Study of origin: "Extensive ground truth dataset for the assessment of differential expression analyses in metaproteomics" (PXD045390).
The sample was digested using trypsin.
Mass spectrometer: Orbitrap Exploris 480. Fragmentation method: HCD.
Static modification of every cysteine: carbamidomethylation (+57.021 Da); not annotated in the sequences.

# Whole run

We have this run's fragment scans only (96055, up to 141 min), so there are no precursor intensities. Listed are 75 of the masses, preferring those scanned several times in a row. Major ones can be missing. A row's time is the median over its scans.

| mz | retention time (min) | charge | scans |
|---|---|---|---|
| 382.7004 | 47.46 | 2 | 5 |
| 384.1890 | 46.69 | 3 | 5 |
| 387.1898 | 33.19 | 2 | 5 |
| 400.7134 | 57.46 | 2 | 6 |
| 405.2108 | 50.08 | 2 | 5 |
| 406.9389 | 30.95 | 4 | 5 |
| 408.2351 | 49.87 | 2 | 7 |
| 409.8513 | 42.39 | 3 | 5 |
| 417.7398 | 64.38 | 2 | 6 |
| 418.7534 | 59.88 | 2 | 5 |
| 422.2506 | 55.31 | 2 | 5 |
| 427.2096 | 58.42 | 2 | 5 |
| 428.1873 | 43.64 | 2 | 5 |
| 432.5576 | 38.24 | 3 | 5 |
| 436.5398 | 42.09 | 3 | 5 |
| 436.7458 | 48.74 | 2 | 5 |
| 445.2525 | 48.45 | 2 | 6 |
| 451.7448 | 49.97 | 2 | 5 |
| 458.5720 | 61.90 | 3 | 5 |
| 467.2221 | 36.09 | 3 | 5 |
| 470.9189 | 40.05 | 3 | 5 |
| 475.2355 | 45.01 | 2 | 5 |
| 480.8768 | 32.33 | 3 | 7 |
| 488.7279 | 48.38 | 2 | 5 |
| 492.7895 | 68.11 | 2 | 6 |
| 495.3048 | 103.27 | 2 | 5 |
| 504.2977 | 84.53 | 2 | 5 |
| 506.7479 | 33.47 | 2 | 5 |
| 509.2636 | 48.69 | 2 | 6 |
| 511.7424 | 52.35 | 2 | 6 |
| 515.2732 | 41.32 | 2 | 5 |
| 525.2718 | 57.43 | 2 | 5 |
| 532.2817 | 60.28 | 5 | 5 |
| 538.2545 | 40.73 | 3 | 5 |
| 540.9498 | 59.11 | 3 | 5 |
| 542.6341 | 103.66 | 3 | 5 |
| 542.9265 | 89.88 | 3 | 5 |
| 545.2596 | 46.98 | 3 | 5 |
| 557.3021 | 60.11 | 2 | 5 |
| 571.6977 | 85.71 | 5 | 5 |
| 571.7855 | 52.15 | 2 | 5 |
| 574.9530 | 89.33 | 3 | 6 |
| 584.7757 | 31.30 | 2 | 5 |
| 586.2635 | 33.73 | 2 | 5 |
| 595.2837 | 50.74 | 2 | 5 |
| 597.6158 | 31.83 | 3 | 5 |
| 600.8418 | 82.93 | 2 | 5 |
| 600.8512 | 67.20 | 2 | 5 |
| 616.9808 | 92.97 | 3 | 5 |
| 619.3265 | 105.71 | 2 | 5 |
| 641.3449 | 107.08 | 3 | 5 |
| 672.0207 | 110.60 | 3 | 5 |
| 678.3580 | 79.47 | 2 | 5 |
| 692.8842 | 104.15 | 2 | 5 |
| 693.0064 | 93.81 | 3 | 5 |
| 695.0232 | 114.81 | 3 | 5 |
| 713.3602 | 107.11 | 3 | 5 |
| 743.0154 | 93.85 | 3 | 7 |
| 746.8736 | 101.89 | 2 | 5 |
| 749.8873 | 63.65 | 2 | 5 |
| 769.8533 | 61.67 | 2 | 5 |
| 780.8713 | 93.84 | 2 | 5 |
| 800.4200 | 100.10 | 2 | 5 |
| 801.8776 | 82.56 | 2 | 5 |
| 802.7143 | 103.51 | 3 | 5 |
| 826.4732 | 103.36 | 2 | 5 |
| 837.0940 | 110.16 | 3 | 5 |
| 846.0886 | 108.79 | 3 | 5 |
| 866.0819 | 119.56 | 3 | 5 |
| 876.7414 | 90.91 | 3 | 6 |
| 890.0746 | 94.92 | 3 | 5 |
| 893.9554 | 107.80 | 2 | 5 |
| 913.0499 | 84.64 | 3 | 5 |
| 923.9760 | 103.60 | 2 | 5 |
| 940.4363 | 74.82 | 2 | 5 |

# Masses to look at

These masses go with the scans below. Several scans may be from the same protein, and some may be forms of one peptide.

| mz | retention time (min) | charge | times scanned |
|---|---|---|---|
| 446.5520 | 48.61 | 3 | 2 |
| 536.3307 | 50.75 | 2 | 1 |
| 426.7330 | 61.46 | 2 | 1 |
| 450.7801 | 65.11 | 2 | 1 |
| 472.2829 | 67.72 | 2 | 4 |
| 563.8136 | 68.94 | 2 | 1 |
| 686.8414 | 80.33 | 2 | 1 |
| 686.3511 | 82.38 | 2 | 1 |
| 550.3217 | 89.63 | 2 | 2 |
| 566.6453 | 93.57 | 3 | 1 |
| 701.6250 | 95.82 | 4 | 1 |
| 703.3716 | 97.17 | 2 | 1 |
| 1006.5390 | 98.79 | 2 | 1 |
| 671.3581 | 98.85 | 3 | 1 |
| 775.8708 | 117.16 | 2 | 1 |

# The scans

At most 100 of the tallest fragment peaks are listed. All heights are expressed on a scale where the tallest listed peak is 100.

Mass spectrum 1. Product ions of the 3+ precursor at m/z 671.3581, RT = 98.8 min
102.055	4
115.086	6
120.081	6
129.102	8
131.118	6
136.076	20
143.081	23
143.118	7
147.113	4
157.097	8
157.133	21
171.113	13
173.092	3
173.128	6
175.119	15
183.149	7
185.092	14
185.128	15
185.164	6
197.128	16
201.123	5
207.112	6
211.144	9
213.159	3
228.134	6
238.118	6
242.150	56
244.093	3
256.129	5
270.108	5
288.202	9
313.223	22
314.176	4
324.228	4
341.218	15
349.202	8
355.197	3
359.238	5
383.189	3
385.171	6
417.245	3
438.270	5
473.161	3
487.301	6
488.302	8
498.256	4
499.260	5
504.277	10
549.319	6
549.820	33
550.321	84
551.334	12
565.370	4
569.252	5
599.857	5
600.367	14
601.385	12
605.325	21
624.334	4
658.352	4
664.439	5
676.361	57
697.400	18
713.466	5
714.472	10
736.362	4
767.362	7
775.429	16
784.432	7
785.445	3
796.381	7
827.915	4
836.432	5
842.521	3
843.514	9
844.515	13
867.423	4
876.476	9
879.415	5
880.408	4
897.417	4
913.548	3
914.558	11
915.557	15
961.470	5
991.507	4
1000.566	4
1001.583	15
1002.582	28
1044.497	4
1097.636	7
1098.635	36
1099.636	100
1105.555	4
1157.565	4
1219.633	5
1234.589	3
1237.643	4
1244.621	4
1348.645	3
Potential peptides: {"IGAVPIINENDTVATSEIR": "99%"}
Source protein: Glutamate 5-kinase (proB, Q1MA75, Rhizobium johnstonii)
Annotated peaks:
102.055  Imm-E
143.118  a2
171.113  b2
175.119  y1
228.134  internal-GAV
242.150  b3
288.202  y2
313.223  a4
324.228  internal-PII
341.218  b4
417.245  y3
438.270  b5
473.161  internal-NEND
504.277  y4
605.325  y5
658.352  y6-H2O
664.439  b7
676.361  y6
775.429  y7
827.915  y15-NH3^2+
836.432  y15^2+
876.476  y8
991.507  y9
1105.555  y10
1219.633  b12-H2O
1234.589  y11
1237.643  b12
1348.645  y12
Looks chimeric with: AAVPSAELLQAIR [z=2] - b2 143.081, y3 359.238, y4 487.301, y6 713.466, y8 913.548, y10 1097.636

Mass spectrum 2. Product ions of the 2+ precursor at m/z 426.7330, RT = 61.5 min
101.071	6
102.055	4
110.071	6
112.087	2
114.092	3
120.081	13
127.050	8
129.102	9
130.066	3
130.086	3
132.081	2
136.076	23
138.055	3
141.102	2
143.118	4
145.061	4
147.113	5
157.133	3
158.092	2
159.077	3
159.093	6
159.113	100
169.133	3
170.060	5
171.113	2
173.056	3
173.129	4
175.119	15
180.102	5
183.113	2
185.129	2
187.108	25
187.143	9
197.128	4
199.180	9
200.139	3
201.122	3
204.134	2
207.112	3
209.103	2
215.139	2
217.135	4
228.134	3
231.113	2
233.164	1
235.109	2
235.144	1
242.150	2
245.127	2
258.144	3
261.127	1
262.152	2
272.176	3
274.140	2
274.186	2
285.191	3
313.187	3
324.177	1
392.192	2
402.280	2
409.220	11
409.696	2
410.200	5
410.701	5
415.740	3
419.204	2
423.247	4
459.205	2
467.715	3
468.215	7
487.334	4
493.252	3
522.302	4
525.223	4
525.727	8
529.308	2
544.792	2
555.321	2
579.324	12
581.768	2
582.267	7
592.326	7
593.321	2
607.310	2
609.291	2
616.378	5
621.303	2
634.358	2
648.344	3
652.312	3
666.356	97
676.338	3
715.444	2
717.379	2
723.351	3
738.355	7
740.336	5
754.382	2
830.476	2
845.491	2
Potential peptides: {"SVSGLFSR": "90%"}
Source protein: Glutamate 5-kinase (proB, Q1MA75, Rhizobium johnstonii)
Annotated peaks:
112.087  Imm-R-NH3
120.081  Imm-F
127.050  internal-SG-H2O
143.118  internal-GL-CO
145.061  internal-SG
158.092  y1-NH3
159.113  a2
171.113  internal-GL
175.119  y1
187.108  b2
207.112  internal-FS-CO
235.109  internal-FS
245.127  y2-NH3
258.144  internal-SGL
262.152  y2
274.140  b3
392.192  y3-NH3
409.220  y3
522.302  y4
579.324  y5
648.344  y6-H2O
666.356  y6

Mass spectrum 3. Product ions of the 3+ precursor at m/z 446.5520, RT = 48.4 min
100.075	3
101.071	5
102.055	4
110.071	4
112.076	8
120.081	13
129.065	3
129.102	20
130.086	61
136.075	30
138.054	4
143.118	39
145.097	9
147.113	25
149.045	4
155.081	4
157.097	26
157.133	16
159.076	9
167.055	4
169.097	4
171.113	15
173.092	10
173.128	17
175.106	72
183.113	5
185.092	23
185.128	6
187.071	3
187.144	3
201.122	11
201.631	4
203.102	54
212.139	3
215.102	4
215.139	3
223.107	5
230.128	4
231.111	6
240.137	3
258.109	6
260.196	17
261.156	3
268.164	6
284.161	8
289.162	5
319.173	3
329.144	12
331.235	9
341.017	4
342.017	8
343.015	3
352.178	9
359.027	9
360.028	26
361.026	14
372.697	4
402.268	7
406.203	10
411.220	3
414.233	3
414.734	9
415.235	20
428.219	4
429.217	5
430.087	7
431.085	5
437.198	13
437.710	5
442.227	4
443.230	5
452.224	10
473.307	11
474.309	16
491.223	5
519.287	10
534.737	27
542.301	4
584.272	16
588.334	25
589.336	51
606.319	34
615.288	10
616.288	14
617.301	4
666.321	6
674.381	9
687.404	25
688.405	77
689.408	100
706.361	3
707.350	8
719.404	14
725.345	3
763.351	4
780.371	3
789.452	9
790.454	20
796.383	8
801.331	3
Potential peptides: {"GLVSYDADDARR": "90%"}
Source protein: Glutamate 5-kinase (proB, Q1MA75, Rhizobium johnstonii)
Annotated peaks:
136.075  Imm-Y
143.118  a2
171.113  b2
201.631  y3^2+
352.178  y6^2+
491.223  y8^2+
534.737  y9^2+
584.272  y10^2+
615.288  y5-NH3
Looks chimeric with: TTVDAAALK [z=2] - y1 147.113, b2 203.102, y2 260.196, y3 331.235, y4 402.268, y5 473.307, y6 588.334, y7 687.404

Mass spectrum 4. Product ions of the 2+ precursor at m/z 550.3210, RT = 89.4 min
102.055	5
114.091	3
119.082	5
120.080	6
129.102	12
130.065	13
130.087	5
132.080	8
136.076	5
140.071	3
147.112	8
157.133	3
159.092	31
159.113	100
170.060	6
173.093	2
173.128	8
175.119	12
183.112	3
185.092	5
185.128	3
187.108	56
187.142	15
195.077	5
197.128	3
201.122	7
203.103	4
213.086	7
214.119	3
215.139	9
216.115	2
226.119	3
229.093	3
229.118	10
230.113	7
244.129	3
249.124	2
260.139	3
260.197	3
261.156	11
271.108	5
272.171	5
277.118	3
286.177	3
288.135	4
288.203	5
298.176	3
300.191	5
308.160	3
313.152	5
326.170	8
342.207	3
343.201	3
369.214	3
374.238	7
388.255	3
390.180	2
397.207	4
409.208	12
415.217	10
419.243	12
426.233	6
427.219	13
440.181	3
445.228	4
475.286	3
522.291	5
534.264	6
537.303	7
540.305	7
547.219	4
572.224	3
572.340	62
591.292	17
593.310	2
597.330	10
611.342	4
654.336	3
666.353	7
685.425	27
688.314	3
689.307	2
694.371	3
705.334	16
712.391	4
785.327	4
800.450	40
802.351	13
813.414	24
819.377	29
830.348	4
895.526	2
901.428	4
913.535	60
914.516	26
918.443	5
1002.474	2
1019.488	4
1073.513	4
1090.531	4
Potential peptides: {"SVLDLPSGALK": "99%"}
Source protein: Glutamate 5-kinase (proB, Q1MA75, Rhizobium johnstonii)
Annotated peaks:
129.102  y1-H2O
130.087  y1-NH3
147.112  y1
157.133  internal-AL-CO
159.113  a2
185.092  internal-PS
185.128  internal-AL
187.108  b2
201.122  internal-LD-CO
229.118  internal-LD
260.197  y2
298.176  internal-LPS
300.191  b3
313.152  internal-PSGA
326.170  internal-DLP
388.255  y4
397.207  b4-H2O
415.217  b4
426.233  internal-PSGAL
475.286  y5
572.340  y6
685.425  y7
694.371  b7-H2O
712.391  b7
800.450  y8
895.526  y9-H2O
913.535  y9

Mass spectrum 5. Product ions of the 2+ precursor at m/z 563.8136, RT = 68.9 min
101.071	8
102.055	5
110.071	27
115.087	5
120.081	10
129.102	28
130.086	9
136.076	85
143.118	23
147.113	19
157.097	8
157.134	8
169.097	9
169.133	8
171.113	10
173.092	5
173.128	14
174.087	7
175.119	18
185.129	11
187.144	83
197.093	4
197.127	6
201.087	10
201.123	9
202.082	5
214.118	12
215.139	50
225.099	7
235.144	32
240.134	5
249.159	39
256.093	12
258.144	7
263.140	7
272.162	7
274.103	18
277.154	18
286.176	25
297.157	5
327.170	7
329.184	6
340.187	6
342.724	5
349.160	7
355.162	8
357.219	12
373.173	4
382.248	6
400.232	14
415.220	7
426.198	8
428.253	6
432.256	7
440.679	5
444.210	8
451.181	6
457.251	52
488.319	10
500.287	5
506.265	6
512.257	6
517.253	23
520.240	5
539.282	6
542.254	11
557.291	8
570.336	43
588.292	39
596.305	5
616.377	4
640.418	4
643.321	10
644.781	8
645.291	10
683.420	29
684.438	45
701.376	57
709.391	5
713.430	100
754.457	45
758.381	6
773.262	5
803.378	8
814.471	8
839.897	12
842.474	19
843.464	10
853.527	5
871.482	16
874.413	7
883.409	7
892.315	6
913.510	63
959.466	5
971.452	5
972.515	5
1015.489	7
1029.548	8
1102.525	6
Potential peptides: {"GDTVAIIGPAGR": "99%"}
Source protein: Glutamate 5-kinase (proB, Q1MA75, Rhizobium johnstonii)
Annotated peaks:
175.119  y1
256.093  b3-H2O
274.103  b3
355.162  b4-H2O
373.173  b4
400.232  y4
426.198  b5-H2O
444.210  b5
457.251  y5
539.282  b6-H2O
557.291  b6
570.336  y6
683.420  y7
709.391  b8-H2O
754.457  y8
853.527  y9
Looks chimeric with: TLAEPAIASVR [z=2] - b2 215.139, b3 286.176, b4 415.220, y4 432.256, y6 616.377, y7 713.430, y8 842.474, y9 913.510

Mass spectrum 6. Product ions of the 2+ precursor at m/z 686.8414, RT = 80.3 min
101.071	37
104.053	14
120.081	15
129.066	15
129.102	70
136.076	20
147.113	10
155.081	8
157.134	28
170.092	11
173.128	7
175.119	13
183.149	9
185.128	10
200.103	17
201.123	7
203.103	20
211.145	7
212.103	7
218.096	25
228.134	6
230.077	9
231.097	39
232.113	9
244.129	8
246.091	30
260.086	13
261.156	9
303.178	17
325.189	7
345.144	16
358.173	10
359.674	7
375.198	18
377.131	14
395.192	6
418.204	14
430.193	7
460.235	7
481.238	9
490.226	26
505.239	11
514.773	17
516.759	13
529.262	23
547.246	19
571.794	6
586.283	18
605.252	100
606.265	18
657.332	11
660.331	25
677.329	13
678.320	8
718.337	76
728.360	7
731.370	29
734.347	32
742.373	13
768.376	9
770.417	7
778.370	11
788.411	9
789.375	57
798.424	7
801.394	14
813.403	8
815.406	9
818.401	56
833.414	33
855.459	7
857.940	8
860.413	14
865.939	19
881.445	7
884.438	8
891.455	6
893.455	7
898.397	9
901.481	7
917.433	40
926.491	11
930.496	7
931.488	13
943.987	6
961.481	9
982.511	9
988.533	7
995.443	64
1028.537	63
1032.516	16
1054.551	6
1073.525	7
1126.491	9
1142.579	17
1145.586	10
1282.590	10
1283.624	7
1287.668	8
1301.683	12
Potential peptides: {"TENPLSAIEN(deam)GAR": "99%"}
Source protein: Glutamate 5-kinase (proB, Q1MA75, Rhizobium johnstonii)
Annotated peaks:
175.119  y1
203.103  a2
231.097  b2
303.178  y3
325.189  internal-NPL
345.144  b3
418.204  y4
514.773  y10^2+
547.246  y5
571.794  y11^2+
660.331  y6
678.320  precursor-NH3^2+
731.370  y7
818.401  y8
931.488  y9
1028.537  y10
1142.579  y11

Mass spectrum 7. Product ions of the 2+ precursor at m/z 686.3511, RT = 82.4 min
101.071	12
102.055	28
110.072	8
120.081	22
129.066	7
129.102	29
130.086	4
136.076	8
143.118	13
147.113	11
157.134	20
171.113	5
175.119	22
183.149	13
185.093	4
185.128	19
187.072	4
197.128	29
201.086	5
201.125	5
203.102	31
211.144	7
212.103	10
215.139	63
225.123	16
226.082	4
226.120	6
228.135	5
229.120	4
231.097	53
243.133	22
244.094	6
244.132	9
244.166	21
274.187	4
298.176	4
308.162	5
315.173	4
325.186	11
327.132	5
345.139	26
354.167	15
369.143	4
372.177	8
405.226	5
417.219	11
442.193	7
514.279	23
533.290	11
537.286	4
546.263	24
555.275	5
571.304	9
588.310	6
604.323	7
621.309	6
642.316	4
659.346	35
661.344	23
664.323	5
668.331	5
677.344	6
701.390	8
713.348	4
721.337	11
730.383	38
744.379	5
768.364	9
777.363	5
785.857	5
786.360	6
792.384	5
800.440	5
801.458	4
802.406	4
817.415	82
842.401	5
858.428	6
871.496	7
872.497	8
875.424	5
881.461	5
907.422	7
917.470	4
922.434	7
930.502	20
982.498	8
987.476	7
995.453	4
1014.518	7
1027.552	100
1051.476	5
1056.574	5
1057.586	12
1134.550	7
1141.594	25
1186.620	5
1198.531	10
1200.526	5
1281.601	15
Against scan 6, this peptide measures about 0.98 Da lighter. The peaks in common include that scan's b2, b3 and y1. Shifted by that mass: that scan's y4 to 417.219, y5 to 546.263, y6 to 659.346, y7 to 730.383, y8 to 817.415.
Potential peptides: {"TENPLSAIENGAR": "90%"}
Source protein: Glutamate 5-kinase (proB, Q1MA75, Rhizobium johnstonii)
Annotated peaks:
101.071  internal-GA-CO
102.055  Imm-E
129.066  internal-GA
157.134  internal-AI-CO
175.119  y1
183.149  internal-PL-CO
185.128  internal-AI
201.125  internal-LS
203.102  a2
211.144  internal-PL
212.103  internal-NP
226.082  internal-EN-H2O
231.097  b2
244.094  internal-EN
298.176  internal-PLS
325.186  internal-NPL
327.132  b3-H2O
345.139  b3
417.219  y4
442.193  b4
514.279  y10^2+
546.263  y5
555.275  b5
571.304  y11^2+
659.346  y6
677.344  precursor-H2O^2+
713.348  b7
730.383  y7
817.415  y8
930.502  y9
1027.552  y10
1141.594  y11
Looks chimeric with: EIELEDKFENM(ox)GAQMVR [z=3] - b2 243.133, y2 274.187, b3 372.177, y3 405.226, y4 533.290, y5 604.323, y6 661.344, y10 1198.531

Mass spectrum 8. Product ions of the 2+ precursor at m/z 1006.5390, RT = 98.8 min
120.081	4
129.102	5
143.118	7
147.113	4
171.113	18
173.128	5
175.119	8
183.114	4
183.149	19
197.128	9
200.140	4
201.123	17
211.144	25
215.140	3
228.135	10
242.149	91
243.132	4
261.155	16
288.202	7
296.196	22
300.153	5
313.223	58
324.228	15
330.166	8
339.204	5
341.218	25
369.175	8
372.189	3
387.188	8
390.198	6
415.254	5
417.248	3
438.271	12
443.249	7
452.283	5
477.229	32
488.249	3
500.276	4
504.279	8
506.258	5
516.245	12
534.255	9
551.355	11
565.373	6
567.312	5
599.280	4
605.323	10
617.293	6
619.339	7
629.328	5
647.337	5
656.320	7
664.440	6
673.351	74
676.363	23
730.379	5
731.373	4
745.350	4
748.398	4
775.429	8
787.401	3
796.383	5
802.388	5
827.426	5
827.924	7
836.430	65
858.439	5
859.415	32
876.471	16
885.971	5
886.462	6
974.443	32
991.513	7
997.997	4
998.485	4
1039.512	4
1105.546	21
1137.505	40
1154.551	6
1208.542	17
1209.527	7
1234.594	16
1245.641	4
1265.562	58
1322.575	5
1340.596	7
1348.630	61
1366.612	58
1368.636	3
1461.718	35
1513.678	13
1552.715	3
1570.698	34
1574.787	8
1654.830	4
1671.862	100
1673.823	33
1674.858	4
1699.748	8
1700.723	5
The same neutral mass as scan 1, in a different charge state and at about the same time. Shared peaks include scan 1's y6, y7, y8, y9, y10, y11, y12 and y15^2+.
Potential peptides: {"IGAVPIINENDTVATSEIR": "99%"}
Source protein: Glutamate 5-kinase (proB, Q1MA75, Rhizobium johnstonii)
Annotated peaks:
143.118  a2
171.113  b2
175.119  y1
183.149  internal-PI-CO
197.128  internal-VP
200.140  internal-IN-CO
211.144  internal-PI
215.140  internal-EI-CO
228.135  internal-IN
242.149  b3
243.132  internal-EI
288.202  y2
313.223  a4
324.228  internal-PII
330.166  internal-SEI
341.218  b4
387.188  internal-DTVA
417.248  y3
438.271  b5
504.279  y4
551.355  b6
567.312  internal-PIINE
605.323  y5
664.440  b7
676.363  y6
731.373  y13^2+
775.429  y7
827.426  y15-H2O^2+
827.924  y15-NH3^2+
836.430  y15^2+
876.471  y8
885.971  y16^2+
991.513  y9
1105.546  y10
1234.594  y11
1348.630  y12
1461.718  y13
1574.787  y14
1654.830  y15-NH3
1671.862  y15
Looks chimeric with: ISLEGFTGAYDGEPVSENK [z=2] - y1 147.113, b2 201.123, y2 261.155, y3 390.198, b4 443.249, y4 477.229, b6 647.337, y6 673.351, y7 802.388, y8 859.415, y9 974.443, b10 1039.512, y10 1137.505, y11 1208.542, y12 1265.562, b13 1340.596, y13 1366.612, y14 1513.678, y15 1570.698, y16 1699.748

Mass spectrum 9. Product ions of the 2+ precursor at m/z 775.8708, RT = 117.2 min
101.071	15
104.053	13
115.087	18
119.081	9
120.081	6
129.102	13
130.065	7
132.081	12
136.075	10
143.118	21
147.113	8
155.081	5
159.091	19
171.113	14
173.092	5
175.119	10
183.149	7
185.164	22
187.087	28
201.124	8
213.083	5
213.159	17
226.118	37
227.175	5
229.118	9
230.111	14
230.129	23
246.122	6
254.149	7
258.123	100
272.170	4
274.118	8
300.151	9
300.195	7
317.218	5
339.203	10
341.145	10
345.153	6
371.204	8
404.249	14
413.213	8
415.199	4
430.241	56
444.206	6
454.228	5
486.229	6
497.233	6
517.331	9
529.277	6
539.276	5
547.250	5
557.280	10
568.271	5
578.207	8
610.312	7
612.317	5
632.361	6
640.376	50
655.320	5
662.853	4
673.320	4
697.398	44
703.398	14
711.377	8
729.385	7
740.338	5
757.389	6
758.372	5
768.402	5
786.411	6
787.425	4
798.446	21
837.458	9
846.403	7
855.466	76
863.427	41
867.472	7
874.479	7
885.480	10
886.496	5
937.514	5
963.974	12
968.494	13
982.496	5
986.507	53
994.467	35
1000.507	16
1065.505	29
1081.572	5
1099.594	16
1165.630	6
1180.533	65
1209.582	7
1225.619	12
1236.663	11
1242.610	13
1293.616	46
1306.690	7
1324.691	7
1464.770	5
Potential peptides: {"AWLDAMCADISGLK": "99%"}
Source protein: Glutamate 5-kinase (proB, Q1MA75, Rhizobium johnstonii)
Annotated peaks:
104.053  Imm-M
129.102  y1-H2O
147.113  y1
159.091  Imm-W
230.129  a2
258.123  b2
300.195  y3-NH3
317.218  y3
371.204  b3
404.249  y4
415.199  internal-WLD
486.229  b4
517.331  y5
632.361  y6
703.398  y7
846.403  y8-NH3
863.427  y8
994.467  y9
1065.505  y10
1180.533  y11
1293.616  y12
Looks chimeric with: IVSWATAGVDPQIMGTGPIPASR [z=3] - y1 175.119, b2 213.159, y4 430.241, y6 640.376, y7 697.398, b8 786.411, y8 798.446, y9 855.466, b9 885.480, y10 986.507, b10 1000.507, y11 1099.594, b12 1225.619

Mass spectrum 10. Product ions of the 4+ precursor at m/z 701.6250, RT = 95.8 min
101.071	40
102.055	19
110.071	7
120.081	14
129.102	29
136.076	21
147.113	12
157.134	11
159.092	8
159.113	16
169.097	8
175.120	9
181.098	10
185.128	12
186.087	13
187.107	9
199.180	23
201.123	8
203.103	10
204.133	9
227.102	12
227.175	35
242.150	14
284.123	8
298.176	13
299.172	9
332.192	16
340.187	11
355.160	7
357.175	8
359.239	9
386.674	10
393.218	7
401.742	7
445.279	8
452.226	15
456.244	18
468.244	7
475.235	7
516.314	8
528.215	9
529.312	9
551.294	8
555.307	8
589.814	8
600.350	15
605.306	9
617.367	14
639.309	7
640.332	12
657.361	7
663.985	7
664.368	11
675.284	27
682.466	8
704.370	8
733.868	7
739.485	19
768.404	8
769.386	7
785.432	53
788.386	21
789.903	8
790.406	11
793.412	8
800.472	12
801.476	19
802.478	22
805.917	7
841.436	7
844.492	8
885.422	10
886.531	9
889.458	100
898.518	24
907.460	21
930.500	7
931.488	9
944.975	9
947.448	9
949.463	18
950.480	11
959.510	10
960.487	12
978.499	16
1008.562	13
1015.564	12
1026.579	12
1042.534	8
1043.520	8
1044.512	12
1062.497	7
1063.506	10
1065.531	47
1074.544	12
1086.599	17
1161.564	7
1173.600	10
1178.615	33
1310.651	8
Potential peptides: {"KTWIAGQLQPAGELHVDDGAVTALGAGK": "99%"}
Source protein: Glutamate 5-kinase (proB, Q1MA75, Rhizobium johnstonii)
Annotated peaks:
101.071  Imm-Q
102.055  Imm-E
110.071  Imm-H
129.102  y1-H2O
147.113  y1
159.092  Imm-W
186.087  internal-GAG
187.107  y2-NH3
204.133  y2
242.150  internal-IAG
299.172  internal-GQL
332.192  y4
355.160  internal-PAGE
393.218  b7^2+
445.279  y5
468.244  internal-PAGEL
516.314  y6
529.312  b4
600.350  b5
605.306  internal-PAGELH
617.367  y7
657.361  b6
768.404  b7-NH3
785.432  b7
844.492  y10
889.458  y19^2+
898.518  b8
944.975  y20-NH3^2+
959.510  y11
1008.562  b9-H2O
1026.579  b9
1044.512  b20^2+
1065.531  y22-NH3^2+
1074.544  y12
1173.600  y13
1310.651  y14
Looks chimeric with: TTIAEM(ox)GPLLLAR [z=2] - y1 175.120, b2 203.103, y3 359.239, y6 682.466, y7 739.485, y9 1015.564, y10 1086.599

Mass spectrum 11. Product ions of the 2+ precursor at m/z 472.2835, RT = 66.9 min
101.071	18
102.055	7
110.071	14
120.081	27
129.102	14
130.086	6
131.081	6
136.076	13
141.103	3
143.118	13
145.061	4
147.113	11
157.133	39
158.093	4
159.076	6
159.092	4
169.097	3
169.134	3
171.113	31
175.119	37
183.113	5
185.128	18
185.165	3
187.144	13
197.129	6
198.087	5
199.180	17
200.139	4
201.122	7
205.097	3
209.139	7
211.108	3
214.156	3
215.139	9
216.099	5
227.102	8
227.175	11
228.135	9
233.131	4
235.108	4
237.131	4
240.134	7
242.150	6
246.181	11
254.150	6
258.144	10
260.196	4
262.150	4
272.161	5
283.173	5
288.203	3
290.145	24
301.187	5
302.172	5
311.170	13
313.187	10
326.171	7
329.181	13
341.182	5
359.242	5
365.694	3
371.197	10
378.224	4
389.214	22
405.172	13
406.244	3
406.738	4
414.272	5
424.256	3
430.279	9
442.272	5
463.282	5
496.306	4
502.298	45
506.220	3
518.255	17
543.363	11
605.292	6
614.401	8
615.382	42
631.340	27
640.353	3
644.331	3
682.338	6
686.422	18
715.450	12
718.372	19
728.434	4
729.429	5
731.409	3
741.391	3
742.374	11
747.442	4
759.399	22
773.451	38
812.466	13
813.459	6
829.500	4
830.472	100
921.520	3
Potential peptides: {"IGSALLVDR": "99%"}
Source protein: Glutamate 5-kinase (proB, Q1MA75, Rhizobium johnstonii)
Annotated peaks:
131.081  internal-SA-CO
143.118  a2
145.061  internal-GS
157.133  internal-AL-CO
158.093  y1-NH3
159.076  internal-SA
171.113  b2
175.119  y1
185.128  internal-AL
198.087  internal-GSA-H2O
199.180  internal-LL-CO
216.099  internal-GSA
227.175  internal-LL
240.134  b3-H2O
254.150  internal-SAL-H2O
258.144  b3
272.161  internal-SAL
290.145  y2
301.187  a4
311.170  b4-H2O
329.181  b4
378.224  y7-H2O^2+
389.214  y3
406.738  y8-H2O^2+
424.256  b5-H2O
502.298  y4
615.382  y5
686.422  y6
773.451  y7
812.466  y8-H2O
830.472  y8

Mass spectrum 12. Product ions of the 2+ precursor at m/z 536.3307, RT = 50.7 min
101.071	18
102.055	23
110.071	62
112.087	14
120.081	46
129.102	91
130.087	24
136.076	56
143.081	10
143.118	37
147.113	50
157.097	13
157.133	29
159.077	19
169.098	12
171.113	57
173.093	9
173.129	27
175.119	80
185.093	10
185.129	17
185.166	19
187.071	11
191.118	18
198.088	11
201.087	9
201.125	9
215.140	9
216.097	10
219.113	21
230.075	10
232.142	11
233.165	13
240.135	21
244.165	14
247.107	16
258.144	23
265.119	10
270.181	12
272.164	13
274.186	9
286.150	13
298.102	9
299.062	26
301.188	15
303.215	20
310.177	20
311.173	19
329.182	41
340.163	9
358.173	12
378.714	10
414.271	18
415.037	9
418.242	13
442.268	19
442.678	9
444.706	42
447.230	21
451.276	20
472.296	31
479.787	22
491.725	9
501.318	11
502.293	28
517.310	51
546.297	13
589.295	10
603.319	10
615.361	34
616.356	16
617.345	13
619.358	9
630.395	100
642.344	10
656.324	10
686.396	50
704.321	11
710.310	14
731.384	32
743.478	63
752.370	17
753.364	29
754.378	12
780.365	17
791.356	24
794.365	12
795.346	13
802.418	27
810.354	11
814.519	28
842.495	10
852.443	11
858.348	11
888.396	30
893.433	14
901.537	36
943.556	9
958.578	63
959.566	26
Relative to scan 11, the neutral mass is about 128.09 Da heavier. Shared peaks include scan 11's b2, b3 and b4. Moved by the same mass: scan 11's y1 to 303.215 (y2 here), y2 to 418.242 (y3 here), y3 to 517.310 (y4 here), y4 to 630.395 (y5 here), y5 to 743.478 (y6 here).
Potential peptides: {"IGSALLVDRK": "99%"}
Source protein: Glutamate 5-kinase (proB, Q1MA75, Rhizobium johnstonii)
Annotated peaks:
112.087  Imm-R-NH3
129.102  y1-H2O
130.087  y1-NH3
143.118  a2
147.113  y1
171.113  b2
198.088  internal-GSA-H2O
216.097  internal-GSA
240.135  b3-H2O
258.144  b3
301.188  a4
303.215  y2
311.173  b4-H2O
329.182  b4
414.271  a5
418.242  y3
442.268  b5
451.276  y8^2+
479.787  y9^2+
517.310  y4
630.395  y5
743.478  y6
814.519  y7
901.537  y8
958.578  y9

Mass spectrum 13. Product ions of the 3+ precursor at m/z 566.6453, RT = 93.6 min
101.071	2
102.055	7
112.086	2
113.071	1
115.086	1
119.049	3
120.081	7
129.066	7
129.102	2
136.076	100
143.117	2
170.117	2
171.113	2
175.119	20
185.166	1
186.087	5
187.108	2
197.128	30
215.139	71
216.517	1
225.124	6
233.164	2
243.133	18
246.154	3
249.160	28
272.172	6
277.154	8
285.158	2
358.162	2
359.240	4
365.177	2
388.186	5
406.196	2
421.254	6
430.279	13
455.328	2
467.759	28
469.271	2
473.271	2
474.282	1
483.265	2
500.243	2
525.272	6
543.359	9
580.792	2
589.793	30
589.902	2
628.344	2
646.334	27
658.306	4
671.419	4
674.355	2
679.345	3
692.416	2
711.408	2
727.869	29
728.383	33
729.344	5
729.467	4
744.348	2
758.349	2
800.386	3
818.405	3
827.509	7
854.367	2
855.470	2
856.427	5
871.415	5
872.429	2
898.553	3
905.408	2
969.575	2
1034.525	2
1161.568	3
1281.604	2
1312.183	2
Potential peptides: {"LEESQAAAAVGQIALAR": "99%"}
Source protein: Glutamate 5-kinase (proB, Q1MA75, Rhizobium johnstonii)
Annotated peaks:
101.071  Imm-Q
102.055  Imm-E
112.086  Imm-R-NH3
175.119  y1
215.139  a2
225.124  b2-H2O
243.133  b2
246.154  y2
285.158  internal-VGQ
359.240  y3
430.279  y4
543.359  y5
658.306  b6
671.419  y6
711.408  y7-NH3
729.344  b7
800.386  b8
827.509  y8
871.415  b9
898.553  y9
969.575  y10

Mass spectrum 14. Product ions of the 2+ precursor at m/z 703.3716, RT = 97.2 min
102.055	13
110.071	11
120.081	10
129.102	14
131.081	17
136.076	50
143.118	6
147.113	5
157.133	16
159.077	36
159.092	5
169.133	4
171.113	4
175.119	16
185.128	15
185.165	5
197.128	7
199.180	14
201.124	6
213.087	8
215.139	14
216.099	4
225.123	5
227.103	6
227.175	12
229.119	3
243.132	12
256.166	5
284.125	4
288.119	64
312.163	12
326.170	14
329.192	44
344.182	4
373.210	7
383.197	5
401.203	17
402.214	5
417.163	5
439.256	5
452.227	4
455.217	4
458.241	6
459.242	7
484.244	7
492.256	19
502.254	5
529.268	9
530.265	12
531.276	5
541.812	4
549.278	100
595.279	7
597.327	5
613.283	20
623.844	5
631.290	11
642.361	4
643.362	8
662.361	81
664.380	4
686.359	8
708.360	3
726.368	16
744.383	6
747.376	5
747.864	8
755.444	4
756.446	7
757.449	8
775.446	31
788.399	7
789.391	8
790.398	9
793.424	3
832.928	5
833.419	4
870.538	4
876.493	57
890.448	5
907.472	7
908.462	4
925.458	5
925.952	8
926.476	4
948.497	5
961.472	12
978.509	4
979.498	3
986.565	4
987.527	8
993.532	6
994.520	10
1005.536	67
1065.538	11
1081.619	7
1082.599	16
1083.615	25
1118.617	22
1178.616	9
Potential peptides: {"SAEIETILGYPGR": "99%"}
Source protein: Glutamate 5-kinase (proB, Q1MA75, Rhizobium johnstonii)
Annotated peaks:
102.055  Imm-E
131.081  a2
136.076  Imm-Y
143.118  internal-LG-CO
159.077  b2
171.113  internal-LG
175.119  y1
197.128  internal-TI-H2O
199.180  internal-IL-CO
215.139  internal-TI
225.123  internal-EI-H2O
227.175  internal-IL
243.132  internal-EI
288.119  b3
312.163  y3-NH3
326.170  internal-IET-H2O
329.192  y3
344.182  internal-IET
373.210  a4
401.203  b4
492.256  y4
549.278  y5
613.283  b6-H2O
631.290  b6
662.361  y6
726.368  b7-H2O
744.383  b7
775.446  y7
876.493  y8
987.527  y9-H2O
1005.536  y9
1118.617  y10

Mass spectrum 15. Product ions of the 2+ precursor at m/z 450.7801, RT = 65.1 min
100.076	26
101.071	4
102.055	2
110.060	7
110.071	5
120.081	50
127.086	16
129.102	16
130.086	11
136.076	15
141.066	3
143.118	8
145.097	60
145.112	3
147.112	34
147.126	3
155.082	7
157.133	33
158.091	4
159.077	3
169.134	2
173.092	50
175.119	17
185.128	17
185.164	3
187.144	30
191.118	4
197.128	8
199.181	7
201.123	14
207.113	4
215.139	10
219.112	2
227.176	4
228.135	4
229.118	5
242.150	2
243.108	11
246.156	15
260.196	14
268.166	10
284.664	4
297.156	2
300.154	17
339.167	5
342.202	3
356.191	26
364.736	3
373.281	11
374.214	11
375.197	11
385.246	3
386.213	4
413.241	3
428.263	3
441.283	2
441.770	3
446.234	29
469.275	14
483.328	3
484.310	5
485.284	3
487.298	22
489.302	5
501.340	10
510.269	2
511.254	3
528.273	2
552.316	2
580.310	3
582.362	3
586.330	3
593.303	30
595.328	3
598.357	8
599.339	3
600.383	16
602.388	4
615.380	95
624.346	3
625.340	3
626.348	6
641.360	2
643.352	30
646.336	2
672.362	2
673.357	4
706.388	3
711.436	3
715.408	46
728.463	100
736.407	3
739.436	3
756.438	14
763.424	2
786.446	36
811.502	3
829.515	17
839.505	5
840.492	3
Potential peptides: {"ATINQLLK": "99%"}
Source protein: Glutamate 5-kinase (proB, Q1MA75, Rhizobium johnstonii)
Annotated peaks:
101.071  Imm-Q
129.102  y1-H2O
130.086  y1-NH3
145.097  a2
147.112  y1
155.082  b2-H2O
173.092  b2
260.196  y2
268.166  b3-H2O
356.191  internal-INQ
364.736  y6^2+
373.281  y3
441.770  precursor-H2O^2+
469.275  internal-INQL
483.328  y4-H2O
484.310  y4-NH3
501.340  y4
510.269  b5-H2O
511.254  b5-NH3
528.273  b5
598.357  y5-NH3
615.380  y5
641.360  b6
711.436  y6-NH3
728.463  y6
811.502  y7-H2O
829.515  y7
Looks chimeric with: RTGLGTGLFAEAR [z=3] - y1 175.119, y2 246.156, y3 375.197, b4 428.263, y4 446.234, b5 485.284, b6 586.330, y5 593.303, b7 643.352, y6 706.388, b8 756.438

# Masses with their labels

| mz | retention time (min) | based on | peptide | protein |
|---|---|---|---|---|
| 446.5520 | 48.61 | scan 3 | GLVSYDADDARR | proB |
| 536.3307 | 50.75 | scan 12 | IGSALLVDRK | proB |
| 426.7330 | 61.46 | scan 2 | SVSGLFSR | proB |
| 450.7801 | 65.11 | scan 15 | ATINQLLK | proB |
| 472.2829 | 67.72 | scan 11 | IGSALLVDR | proB |
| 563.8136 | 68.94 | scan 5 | GDTVAIIGPAGR | proB |
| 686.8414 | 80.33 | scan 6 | TENPLSAIEN(deam)GAR | proB |
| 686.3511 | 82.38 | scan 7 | TENPLSAIENGAR | proB |
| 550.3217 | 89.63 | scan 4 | SVLDLPSGALK | proB |
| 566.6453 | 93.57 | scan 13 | LEESQAAAAVGQIALAR | proB |
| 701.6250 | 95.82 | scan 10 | KTWIAGQLQPAGELHVDDGAVTALGAGK | proB |
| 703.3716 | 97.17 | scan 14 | SAEIETILGYPGR | proB |
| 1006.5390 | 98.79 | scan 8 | IGAVPIINENDTVATSEIR | proB |
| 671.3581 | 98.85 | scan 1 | IGAVPIINENDTVATSEIR | proB |
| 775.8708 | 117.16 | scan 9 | AWLDAMCADISGLK | proB |

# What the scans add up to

- Scans 1, 2, 3, 4, 5, 6, 7, 8, 9, 10, 11, 12, 13, 14 and 15: 13 peptides of Glutamate 5-kinase (proB, Q1MA75, Rhizobium johnstonii). These scans cover residues 17-26, 32-45, 64-91, 125-151, 244-256, 271-298, 307-326, 331-342 and 348-360 of its 389 residues.